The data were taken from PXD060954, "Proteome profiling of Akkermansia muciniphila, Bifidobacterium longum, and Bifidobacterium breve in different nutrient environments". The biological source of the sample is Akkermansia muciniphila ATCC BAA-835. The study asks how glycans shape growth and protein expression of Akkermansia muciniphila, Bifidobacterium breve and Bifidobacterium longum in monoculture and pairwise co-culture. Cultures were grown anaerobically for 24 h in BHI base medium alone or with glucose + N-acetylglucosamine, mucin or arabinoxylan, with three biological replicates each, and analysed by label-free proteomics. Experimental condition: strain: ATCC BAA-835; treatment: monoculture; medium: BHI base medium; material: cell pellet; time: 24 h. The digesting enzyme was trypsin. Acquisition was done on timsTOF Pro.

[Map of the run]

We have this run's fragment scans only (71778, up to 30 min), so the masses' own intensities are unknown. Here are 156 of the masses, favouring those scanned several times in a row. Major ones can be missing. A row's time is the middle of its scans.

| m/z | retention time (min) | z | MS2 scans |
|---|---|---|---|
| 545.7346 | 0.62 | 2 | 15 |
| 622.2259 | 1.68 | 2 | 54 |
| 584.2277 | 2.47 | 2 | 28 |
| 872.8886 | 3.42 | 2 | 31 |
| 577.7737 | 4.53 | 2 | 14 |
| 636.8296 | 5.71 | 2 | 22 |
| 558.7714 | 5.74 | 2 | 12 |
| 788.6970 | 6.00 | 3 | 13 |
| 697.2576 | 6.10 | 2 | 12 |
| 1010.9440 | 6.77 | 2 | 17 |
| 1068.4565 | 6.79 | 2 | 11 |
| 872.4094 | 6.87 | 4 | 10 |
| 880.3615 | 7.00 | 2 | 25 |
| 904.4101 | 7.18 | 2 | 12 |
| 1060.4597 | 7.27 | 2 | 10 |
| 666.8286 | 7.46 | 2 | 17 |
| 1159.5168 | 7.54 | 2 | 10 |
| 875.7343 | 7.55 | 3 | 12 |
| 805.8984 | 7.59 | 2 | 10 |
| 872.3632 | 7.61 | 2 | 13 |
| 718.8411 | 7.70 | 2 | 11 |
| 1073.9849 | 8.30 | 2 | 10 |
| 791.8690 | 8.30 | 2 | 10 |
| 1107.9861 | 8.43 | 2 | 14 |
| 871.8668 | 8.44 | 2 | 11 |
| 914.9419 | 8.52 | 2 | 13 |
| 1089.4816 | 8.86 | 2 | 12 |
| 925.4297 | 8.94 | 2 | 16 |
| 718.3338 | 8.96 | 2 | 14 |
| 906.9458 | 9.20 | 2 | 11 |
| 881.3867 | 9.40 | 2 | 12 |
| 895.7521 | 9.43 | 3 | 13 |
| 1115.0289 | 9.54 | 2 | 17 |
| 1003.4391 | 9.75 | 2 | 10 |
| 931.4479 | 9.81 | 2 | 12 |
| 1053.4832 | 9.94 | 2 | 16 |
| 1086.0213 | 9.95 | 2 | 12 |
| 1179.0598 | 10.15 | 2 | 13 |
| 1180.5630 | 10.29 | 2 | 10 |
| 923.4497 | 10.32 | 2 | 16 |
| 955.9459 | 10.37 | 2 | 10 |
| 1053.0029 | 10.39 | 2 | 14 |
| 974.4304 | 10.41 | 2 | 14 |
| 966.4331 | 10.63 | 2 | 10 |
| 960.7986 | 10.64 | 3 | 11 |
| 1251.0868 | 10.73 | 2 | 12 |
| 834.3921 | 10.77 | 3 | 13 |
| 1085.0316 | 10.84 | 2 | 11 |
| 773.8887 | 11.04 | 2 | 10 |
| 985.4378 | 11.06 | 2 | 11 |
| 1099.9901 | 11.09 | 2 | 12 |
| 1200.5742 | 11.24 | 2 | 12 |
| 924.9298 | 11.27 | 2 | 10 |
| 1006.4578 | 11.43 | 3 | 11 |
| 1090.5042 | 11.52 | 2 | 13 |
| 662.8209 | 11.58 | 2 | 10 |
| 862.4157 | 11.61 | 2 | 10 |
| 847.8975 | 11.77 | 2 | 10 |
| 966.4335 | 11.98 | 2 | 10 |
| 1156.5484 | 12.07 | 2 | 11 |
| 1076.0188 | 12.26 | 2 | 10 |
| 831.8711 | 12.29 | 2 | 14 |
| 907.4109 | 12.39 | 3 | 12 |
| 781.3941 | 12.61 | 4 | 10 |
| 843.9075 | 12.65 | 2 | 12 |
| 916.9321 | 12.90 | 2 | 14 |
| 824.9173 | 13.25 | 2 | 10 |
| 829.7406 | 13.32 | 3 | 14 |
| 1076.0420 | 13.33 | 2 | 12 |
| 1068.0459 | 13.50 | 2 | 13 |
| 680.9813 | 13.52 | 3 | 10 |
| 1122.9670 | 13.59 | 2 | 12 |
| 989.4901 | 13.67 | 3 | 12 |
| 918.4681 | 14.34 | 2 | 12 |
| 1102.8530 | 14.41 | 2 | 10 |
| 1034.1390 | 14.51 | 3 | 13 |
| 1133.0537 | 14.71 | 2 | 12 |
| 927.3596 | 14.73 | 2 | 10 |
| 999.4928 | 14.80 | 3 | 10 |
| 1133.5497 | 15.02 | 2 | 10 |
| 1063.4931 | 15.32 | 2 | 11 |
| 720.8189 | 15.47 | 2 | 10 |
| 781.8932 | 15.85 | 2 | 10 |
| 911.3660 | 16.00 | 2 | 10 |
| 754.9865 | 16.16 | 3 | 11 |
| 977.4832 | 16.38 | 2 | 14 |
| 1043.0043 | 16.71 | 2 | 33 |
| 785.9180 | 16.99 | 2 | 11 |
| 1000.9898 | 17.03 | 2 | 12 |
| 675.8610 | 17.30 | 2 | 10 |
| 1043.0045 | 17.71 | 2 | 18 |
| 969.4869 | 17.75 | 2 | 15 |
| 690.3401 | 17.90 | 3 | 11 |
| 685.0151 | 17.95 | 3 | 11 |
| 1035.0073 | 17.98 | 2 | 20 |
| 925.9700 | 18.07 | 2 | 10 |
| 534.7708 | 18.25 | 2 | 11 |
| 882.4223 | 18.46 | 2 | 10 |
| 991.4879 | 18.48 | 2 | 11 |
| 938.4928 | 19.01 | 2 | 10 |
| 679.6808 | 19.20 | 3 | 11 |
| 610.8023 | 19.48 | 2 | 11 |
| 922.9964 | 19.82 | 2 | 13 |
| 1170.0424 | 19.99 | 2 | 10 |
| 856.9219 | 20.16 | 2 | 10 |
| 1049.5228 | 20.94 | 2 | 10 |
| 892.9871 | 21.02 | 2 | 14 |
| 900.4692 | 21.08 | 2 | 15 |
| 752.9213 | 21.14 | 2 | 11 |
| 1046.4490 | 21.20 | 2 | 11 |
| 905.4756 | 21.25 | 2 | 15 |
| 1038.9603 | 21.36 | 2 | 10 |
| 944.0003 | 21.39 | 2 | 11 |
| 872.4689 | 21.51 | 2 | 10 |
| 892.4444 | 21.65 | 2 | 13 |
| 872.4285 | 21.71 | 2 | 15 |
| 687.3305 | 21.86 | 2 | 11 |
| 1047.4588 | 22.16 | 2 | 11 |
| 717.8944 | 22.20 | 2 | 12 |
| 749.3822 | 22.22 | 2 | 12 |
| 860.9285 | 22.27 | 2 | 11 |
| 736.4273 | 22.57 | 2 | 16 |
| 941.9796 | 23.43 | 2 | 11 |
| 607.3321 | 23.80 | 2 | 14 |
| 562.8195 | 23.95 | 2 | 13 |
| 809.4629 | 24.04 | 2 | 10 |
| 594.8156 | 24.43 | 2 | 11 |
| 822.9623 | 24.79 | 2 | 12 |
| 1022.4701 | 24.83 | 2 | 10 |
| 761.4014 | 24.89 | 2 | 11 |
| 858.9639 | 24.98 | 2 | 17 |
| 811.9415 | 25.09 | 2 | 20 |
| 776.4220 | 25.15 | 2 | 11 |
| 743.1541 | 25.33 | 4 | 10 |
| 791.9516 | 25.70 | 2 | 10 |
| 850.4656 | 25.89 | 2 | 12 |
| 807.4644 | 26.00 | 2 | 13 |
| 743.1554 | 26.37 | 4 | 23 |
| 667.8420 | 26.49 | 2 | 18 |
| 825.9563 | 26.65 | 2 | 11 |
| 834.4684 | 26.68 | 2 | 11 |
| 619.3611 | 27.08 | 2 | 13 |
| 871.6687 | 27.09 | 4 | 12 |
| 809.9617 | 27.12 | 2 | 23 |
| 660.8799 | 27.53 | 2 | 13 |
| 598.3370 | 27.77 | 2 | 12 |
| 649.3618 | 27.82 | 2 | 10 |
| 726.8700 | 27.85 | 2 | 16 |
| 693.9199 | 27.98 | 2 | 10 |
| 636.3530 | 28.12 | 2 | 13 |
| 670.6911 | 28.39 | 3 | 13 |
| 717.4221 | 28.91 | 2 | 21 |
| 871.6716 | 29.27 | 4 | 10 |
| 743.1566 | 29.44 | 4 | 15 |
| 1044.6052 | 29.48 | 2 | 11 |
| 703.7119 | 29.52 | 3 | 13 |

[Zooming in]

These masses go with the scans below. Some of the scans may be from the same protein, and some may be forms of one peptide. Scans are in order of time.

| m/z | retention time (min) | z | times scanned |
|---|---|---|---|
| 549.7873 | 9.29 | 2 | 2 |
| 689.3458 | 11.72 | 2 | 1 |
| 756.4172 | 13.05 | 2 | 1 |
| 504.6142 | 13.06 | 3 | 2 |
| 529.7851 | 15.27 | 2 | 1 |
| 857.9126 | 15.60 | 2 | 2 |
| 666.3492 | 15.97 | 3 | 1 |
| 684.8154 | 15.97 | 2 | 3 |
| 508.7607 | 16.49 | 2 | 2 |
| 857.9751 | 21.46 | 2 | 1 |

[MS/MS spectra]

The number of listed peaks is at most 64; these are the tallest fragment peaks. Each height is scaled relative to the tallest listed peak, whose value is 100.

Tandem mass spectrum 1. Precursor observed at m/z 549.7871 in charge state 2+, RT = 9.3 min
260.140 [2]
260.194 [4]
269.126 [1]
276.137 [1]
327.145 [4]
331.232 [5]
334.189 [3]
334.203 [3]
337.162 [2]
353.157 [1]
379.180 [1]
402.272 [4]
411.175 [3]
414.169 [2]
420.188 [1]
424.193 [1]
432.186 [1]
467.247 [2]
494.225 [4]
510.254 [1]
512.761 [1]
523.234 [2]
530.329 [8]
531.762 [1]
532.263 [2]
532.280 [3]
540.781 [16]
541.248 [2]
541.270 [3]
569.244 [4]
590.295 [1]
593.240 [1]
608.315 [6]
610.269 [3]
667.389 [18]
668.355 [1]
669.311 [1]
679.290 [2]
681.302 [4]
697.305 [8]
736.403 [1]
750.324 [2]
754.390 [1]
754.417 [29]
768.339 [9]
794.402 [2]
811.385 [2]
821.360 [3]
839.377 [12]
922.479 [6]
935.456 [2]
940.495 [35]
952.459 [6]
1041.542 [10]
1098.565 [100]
Explained peaks:
* 260.194 = y2
* 327.145 = b3-H2O
* 331.232 = y3
* 337.162 = int. HQA
* 353.157 = int. SHQ
* 402.272 = y4
* 411.175 = int. WSH
* 420.188 = b8 2+
* 424.193 = int. SHQA
* 432.186 = b4
* 512.761 = y9-NH3 2+
* 530.329 = y5
* 540.781 = p-H2O 2+
* 541.248 = a5
* 541.270 = p-NH3 2+
* 569.244 = b5
* 667.389 = y6
* 669.311 = a6
* 679.290 = b6-H2O
* 697.305 = b6
* 736.403 = y7-H2O
* 750.324 = b7-H2O
* 754.417 = y7
* 768.339 = b7
* 811.385 = a8
* 821.360 = b8-H2O
* 839.377 = b8
* 922.479 = y8-H2O
* 940.495 = y8
* 952.459 = b9
* 1041.542 = y9
* 1098.565 = p
Sequences that fit:
- GTWSHQAALK (prob. 99%)

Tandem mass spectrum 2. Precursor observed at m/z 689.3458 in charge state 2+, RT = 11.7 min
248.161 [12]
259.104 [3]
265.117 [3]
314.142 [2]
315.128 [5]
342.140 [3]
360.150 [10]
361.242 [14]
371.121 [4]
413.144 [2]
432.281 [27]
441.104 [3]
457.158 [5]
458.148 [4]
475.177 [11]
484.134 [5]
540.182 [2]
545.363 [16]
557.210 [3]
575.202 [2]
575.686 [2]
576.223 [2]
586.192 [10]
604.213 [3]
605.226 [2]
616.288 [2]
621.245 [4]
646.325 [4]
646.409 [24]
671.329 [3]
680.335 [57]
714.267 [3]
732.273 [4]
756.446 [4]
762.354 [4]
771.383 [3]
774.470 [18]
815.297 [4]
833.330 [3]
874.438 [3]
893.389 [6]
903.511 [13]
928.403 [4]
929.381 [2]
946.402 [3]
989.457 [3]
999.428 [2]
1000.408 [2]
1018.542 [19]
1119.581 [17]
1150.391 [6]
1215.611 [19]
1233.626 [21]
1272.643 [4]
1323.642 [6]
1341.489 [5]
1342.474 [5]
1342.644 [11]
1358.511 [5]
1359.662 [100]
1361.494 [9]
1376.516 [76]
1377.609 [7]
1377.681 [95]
Explained peaks:
* 248.161 = y2
* 259.104 = b3
* 342.140 = b4-H2O
* 360.150 = b4
* 361.242 = y3
* 432.281 = y4
* 458.148 = b5-NH3
* 475.177 = b5
* 545.363 = y5
* 576.223 = a6
* 604.213 = b6
* 646.409 = y6
* 680.335 = p-H2O 2+
* 714.267 = b7-H2O
* 732.273 = b7
* 774.470 = y7
* 833.330 = b8
* 903.511 = y8
* 928.403 = b9-H2O
* 929.381 = b9-NH3
* 946.402 = b9
* 999.428 = b10-H2O
* 1000.408 = b10-NH3
* 1018.542 = y9
* 1119.581 = y10
* 1215.611 = y11-H2O
* 1233.626 = y11
* 1272.643 = y12-H2O
* 1377.681 = p
Sequences that fit:
- SGNTDEQTIALTK (prob. 99%)

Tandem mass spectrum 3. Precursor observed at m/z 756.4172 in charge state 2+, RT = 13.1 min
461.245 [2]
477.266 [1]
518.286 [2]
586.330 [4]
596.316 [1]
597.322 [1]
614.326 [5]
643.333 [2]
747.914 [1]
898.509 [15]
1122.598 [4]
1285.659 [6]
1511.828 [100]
Explained peaks:
* 461.245 = y4
* 477.266 = b4
* 518.286 = y9 2+
* 586.330 = a5
* 596.316 = b5-H2O
* 614.326 = b5
* 643.333 = y11 2+
* 898.509 = y8
* 1122.598 = y10
* 1285.659 = y11
* 1511.828 = p
Sequences that fit:
- ILYSHPQVLGQTR (prob. 90%)

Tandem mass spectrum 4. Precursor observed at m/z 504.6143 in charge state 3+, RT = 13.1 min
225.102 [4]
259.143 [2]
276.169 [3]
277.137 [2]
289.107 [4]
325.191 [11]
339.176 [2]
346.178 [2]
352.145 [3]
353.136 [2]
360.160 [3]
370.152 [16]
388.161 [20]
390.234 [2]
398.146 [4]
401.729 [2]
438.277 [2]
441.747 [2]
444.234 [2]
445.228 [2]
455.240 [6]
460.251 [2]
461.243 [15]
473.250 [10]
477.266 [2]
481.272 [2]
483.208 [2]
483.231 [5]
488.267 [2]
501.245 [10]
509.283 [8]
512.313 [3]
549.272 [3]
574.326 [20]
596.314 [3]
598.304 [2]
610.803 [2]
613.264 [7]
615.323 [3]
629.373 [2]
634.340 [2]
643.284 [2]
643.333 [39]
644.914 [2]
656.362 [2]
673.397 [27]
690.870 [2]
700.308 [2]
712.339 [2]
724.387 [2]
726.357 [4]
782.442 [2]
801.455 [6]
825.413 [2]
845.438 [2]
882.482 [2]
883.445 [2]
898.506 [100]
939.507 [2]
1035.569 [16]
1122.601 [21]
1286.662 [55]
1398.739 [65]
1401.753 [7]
The same neutral mass as scan 3, at another charge and at about the same time. Shared peaks include that scan's b4, y4, y8, y10 and y11 2+.
Explained peaks:
* 259.143 = y2-NH3
* 276.169 = y2
* 370.152 = int. YSH-H2O
* 388.161 = int. YSH
* 390.234 = b3
* 461.243 = y4
* 477.266 = b4
* 501.245 = int. LYSH
* 509.283 = y9-H2O 2+
* 574.326 = y5
* 596.314 = b5-H2O
* 634.340 = y11-H2O 2+
* 643.333 = y11 2+
* 656.362 = y6-NH3
* 673.397 = y6
* 690.870 = y12-H2O 2+
* 801.455 = y7
* 898.506 = y8
* 1035.569 = y9
* 1122.601 = y10
* 1398.739 = y12
Sequences that fit:
- ILYSHPQVLGQTR (prob. 99%)

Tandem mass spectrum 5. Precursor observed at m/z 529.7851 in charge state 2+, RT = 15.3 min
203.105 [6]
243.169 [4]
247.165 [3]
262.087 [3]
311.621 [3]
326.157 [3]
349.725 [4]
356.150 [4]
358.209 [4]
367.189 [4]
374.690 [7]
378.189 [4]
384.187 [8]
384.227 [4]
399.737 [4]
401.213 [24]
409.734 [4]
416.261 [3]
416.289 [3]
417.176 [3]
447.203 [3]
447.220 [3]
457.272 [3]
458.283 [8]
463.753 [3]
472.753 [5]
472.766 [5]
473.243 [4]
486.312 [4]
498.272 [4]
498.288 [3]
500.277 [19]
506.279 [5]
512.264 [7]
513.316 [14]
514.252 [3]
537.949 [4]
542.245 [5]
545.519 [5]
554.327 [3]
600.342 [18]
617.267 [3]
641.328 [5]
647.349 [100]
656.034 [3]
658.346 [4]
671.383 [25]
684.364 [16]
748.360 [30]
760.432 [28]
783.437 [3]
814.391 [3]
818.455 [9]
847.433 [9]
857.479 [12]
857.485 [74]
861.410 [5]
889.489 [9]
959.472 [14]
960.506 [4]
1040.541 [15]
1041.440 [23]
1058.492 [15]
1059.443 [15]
Explained peaks:
* 358.209 = int. PIF
* 384.187 = y3-NH3
* 401.213 = y3
* 463.753 = y8-H2O 2+
* 472.766 = y8 2+
* 500.277 = y4
* 641.328 = b6-NH3
* 647.349 = y5
* 760.432 = y6
* 857.485 = y7
Sequences that fit:
- NSPIFVPER (prob. 99%)

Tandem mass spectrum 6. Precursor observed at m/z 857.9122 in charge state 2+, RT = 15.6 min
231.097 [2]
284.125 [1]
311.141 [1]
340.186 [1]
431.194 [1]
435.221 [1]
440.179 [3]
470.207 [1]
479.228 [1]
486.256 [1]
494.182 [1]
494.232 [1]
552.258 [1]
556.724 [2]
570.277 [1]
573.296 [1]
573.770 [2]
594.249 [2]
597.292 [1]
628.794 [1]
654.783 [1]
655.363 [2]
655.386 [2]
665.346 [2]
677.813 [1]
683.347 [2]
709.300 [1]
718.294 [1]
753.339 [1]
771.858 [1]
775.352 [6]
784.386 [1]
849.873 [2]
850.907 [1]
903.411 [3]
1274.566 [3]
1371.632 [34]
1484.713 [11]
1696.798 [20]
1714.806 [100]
Explained peaks:
* 231.097 = b2
* 340.186 = int. LPE
* 552.258 = b5-H2O
* 570.277 = b5
* 628.794 = y10-H2O 2+
* 665.346 = b6-H2O
* 677.813 = y11-NH3 2+
* 775.352 = y6
* 784.386 = y13-H2O 2+
* 903.411 = y7
* 1274.566 = y10
* 1371.632 = y11
* 1484.713 = y12
* 1714.806 = p
Sequences that fit:
- ETLPELEQHC(cam)SMLK (prob. 90%)

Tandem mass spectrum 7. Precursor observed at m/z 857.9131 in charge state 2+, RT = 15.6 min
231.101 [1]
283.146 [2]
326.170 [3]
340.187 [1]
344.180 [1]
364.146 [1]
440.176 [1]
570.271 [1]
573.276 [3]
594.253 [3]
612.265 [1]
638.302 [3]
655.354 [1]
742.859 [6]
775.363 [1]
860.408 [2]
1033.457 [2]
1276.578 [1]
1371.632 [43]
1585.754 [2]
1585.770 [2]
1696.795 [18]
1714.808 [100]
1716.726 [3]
Same precursor as scan 6 and at about the same time. The peaks in common include that scan's b2, b5, y6 and y11.
Explained peaks:
* 231.101 = b2
* 326.170 = b3-H2O
* 340.187 = int. LPE
* 344.180 = b3
* 570.271 = b5
* 573.276 = y9 2+
* 638.302 = y5
* 742.859 = y12 2+
* 775.363 = y6
* 1371.632 = y11
* 1585.770 = y13
* 1714.808 = p
Sequences that fit:
- ETLPELEQHC(cam)SMLK (prob. 90%)

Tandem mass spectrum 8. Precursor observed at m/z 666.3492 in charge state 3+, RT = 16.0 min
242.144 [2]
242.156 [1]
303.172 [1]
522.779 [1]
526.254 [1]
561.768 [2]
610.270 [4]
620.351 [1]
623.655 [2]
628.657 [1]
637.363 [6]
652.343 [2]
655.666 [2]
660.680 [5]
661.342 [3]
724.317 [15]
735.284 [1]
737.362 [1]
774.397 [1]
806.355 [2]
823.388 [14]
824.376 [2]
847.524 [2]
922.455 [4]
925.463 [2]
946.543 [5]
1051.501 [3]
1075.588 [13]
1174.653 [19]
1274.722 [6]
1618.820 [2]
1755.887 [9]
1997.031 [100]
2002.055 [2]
Explained peaks:
* 303.172 = y2
* 526.254 = y8 2+
* 561.768 = y9 2+
* 610.270 = y4
* 628.657 = y16 3+
* 637.363 = b12 2+
* 660.680 = p-NH3 3+
* 724.317 = y5
* 737.362 = y13-NH3 2+
* 774.397 = b14 2+
* 806.355 = y6-NH3
* 823.388 = y6
* 922.455 = y7
* 946.543 = b9
* 1051.501 = y8
* 1075.588 = b10
* 1174.653 = b11
* 1618.820 = y14
* 1755.887 = y15
* 1997.031 = p
Sequences that fit:
- IQHKPGTLAEVVNC(cam)FQR (prob. 99%)

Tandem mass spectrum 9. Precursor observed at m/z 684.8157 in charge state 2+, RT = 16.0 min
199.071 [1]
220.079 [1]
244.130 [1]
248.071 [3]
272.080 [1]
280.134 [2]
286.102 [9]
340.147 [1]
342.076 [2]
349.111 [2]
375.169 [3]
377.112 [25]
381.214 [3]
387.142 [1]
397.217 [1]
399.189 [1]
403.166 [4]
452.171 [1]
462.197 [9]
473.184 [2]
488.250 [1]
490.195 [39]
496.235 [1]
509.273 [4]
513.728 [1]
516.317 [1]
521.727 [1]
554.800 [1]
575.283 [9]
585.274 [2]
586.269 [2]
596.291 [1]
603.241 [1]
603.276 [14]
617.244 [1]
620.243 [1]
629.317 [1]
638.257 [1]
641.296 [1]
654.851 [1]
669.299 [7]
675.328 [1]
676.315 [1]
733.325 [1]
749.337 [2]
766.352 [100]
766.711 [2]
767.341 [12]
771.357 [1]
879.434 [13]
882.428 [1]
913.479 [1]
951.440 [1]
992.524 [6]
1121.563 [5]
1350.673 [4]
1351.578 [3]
Explained peaks:
* 248.071 = b2
* 349.111 = a3
* 375.169 = y6-NH3 2+
* 377.112 = b3
* 381.214 = y3
* 403.166 = int. C(cam)EL
* 462.197 = a4
* 488.250 = y8-NH3 2+
* 490.195 = b4
* 509.273 = y4
* 575.283 = a5
* 585.274 = b5-H2O
* 603.276 = b5
* 620.243 = int. PC(cam)QSF
* 641.296 = y10 2+
* 669.299 = y5
* 676.315 = p-NH3 2+
* 749.337 = y6-NH3
* 766.352 = y6
* 879.434 = y7
* 992.524 = y8
* 1121.563 = y9
Sequences that fit:
- SC(cam)ELIPC(cam)QSFK (prob. 99%)

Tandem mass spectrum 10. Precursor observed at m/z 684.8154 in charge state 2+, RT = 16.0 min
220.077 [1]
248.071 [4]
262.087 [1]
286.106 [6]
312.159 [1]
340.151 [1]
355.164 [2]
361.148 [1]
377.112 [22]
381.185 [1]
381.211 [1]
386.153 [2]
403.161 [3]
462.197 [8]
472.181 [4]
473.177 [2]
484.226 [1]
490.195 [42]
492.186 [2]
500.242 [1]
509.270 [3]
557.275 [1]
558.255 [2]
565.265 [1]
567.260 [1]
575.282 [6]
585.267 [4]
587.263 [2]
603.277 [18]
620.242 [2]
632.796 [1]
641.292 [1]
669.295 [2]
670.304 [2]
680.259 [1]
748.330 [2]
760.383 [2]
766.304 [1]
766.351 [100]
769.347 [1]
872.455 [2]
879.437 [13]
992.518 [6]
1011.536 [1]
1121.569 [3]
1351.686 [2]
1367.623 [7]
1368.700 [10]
The same precursor as scan 9 and at about the same time. Recurring here: scan 9's y3, y4, y5, y6, y7, y8, y9 and y10 2+.
Explained peaks:
* 220.077 = a2
* 248.071 = b2
* 377.112 = b3
* 381.211 = y3
* 403.161 = int. C(cam)EL
* 462.197 = a4
* 472.181 = b4-H2O
* 473.177 = int. PC(cam)QS
* 490.195 = b4
* 509.270 = y4
* 575.282 = a5
* 585.267 = b5-H2O
* 603.277 = b5
* 641.292 = y10 2+
* 669.295 = y5
* 766.351 = y6
* 879.437 = y7
* 992.518 = y8
* 1121.569 = y9
Sequences that fit:
- SC(cam)ELIPC(cam)QSFK (prob. 99%)

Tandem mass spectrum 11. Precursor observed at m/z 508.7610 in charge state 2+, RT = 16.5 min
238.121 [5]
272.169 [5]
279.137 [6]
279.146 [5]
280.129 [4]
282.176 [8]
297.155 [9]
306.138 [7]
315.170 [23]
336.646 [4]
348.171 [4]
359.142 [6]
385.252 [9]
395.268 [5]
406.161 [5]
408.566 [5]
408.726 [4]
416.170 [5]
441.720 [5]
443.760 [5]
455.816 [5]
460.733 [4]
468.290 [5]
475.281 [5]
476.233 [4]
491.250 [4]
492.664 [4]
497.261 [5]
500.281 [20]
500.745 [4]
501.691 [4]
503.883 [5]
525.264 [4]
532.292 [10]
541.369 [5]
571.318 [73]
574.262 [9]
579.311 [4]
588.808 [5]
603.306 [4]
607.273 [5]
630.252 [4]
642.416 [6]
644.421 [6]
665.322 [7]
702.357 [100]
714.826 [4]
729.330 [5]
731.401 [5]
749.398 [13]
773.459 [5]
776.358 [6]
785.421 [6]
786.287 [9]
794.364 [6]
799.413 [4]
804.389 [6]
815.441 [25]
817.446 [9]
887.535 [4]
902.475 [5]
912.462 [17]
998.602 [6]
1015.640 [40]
Explained peaks:
* 272.169 = y2
* 297.155 = b3-H2O
* 385.252 = y3
* 500.281 = y4
* 571.318 = y5
* 702.357 = y6
* 815.441 = y7
* 902.475 = y8
Sequences that fit:
- NSLMADIPR (prob. 99%)

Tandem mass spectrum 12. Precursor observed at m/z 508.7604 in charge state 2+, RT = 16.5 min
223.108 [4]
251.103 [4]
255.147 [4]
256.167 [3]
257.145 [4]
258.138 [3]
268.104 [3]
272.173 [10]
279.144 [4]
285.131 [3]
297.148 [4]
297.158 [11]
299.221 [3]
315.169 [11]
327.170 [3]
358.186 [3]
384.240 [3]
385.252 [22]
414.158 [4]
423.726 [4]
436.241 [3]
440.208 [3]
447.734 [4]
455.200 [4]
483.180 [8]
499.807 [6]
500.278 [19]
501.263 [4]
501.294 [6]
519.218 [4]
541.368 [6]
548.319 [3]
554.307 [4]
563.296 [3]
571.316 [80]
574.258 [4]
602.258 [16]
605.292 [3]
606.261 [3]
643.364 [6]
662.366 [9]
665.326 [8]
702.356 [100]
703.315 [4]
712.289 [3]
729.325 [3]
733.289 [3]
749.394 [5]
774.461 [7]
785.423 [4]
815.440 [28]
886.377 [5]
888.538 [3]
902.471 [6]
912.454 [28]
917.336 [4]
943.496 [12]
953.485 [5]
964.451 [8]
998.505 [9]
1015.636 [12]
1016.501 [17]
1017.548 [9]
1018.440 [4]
Same precursor as scan 11 and at about the same time. The peaks in common include scan 11's y2, y3, y4, y5, y6, y7 and y8.
Explained peaks:
* 255.147 = y2-NH3
* 272.173 = y2
* 297.158 = b3-H2O
* 315.169 = b3
* 385.252 = y3
* 500.278 = y4
* 571.316 = y5
* 702.356 = y6
* 815.440 = y7
* 902.471 = y8
Sequences that fit:
- NSLMADIPR (prob. 99%)

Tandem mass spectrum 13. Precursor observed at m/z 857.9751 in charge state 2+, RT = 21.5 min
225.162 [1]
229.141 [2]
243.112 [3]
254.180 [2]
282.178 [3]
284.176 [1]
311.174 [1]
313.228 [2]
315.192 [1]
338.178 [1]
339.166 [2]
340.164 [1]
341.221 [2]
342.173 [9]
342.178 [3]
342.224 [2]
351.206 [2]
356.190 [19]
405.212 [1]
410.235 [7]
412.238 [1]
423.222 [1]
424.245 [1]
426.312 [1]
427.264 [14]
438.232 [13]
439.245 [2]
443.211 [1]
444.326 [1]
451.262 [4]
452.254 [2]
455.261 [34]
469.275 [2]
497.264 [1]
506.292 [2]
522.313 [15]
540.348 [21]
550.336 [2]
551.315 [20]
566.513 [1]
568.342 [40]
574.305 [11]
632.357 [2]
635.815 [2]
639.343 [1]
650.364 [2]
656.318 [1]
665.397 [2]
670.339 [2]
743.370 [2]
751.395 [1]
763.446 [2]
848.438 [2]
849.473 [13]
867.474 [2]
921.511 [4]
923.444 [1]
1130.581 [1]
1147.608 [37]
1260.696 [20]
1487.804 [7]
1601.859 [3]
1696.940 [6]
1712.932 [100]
Explained peaks:
* 338.178 = y2
* 339.166 = b4-NH3
* 342.178 = int. NAGV
* 356.190 = b4
* 427.264 = a5
* 438.232 = b5-NH3
* 451.262 = y3
* 452.254 = y8-H2O 2+
* 455.261 = b5
* 522.313 = y4
* 540.348 = a6
* 550.336 = b6-H2O
* 551.315 = b6-NH3
* 568.342 = b6
* 574.305 = y10 2+
* 650.364 = y5
* 665.397 = b7
* 763.446 = y6
* 848.438 = b9-NH3
* 849.473 = p-NH3 2+
* 921.511 = y8
* 1130.581 = y10-NH3
* 1147.608 = y10
* 1260.696 = y11
* 1487.804 = y14
* 1601.859 = y15
Sequences that fit:
- LNAGVLPEASLQAIYR (prob. 99%)

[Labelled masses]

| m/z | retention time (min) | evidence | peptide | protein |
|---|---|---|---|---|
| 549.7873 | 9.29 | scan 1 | GTWSHQAALK | Bifunctional chorismate mutase/prephenate dehydratase (B2UL67) |
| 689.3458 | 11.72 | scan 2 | SGNTDEQTIALTK | Bifunctional chorismate mutase/prephenate dehydratase (B2UL67) |
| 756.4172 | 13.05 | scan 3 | ILYSHPQVLGQTR | Bifunctional chorismate mutase/prephenate dehydratase (B2UL67) |
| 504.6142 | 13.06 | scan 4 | ILYSHPQVLGQTR | Bifunctional chorismate mutase/prephenate dehydratase (B2UL67) |
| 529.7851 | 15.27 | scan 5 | NSPIFVPER | Bifunctional chorismate mutase/prephenate dehydratase (B2UL67) |
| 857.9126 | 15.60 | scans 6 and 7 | ETLPELEQHC(cam)SMLK | Bifunctional chorismate mutase/prephenate dehydratase (B2UL67) |
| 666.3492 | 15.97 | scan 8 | IQHKPGTLAEVVNC(cam)FQR | Bifunctional chorismate mutase/prephenate dehydratase (B2UL67) |
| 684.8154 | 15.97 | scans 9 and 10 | SC(cam)ELIPC(cam)QSFK | Bifunctional chorismate mutase/prephenate dehydratase (B2UL67) |
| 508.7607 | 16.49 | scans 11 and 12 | NSLMADIPR | Bifunctional chorismate mutase/prephenate dehydratase (B2UL67) |
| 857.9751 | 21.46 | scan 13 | LNAGVLPEASLQAIYR | Bifunctional chorismate mutase/prephenate dehydratase (B2UL67) |

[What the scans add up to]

- Scans 1, 2, 3, 4, 5, 6, 7, 8, 9, 10, 11, 12 and 13: 9 peptides of Bifunctional chorismate mutase/prephenate dehydratase (Amuc_0009, B2UL67). These scans cover residues 21-33, 67-75, 86-101, 123-132, 137-147, 197-205, 210-222, 308-324 and 361-374 of its 385 residues.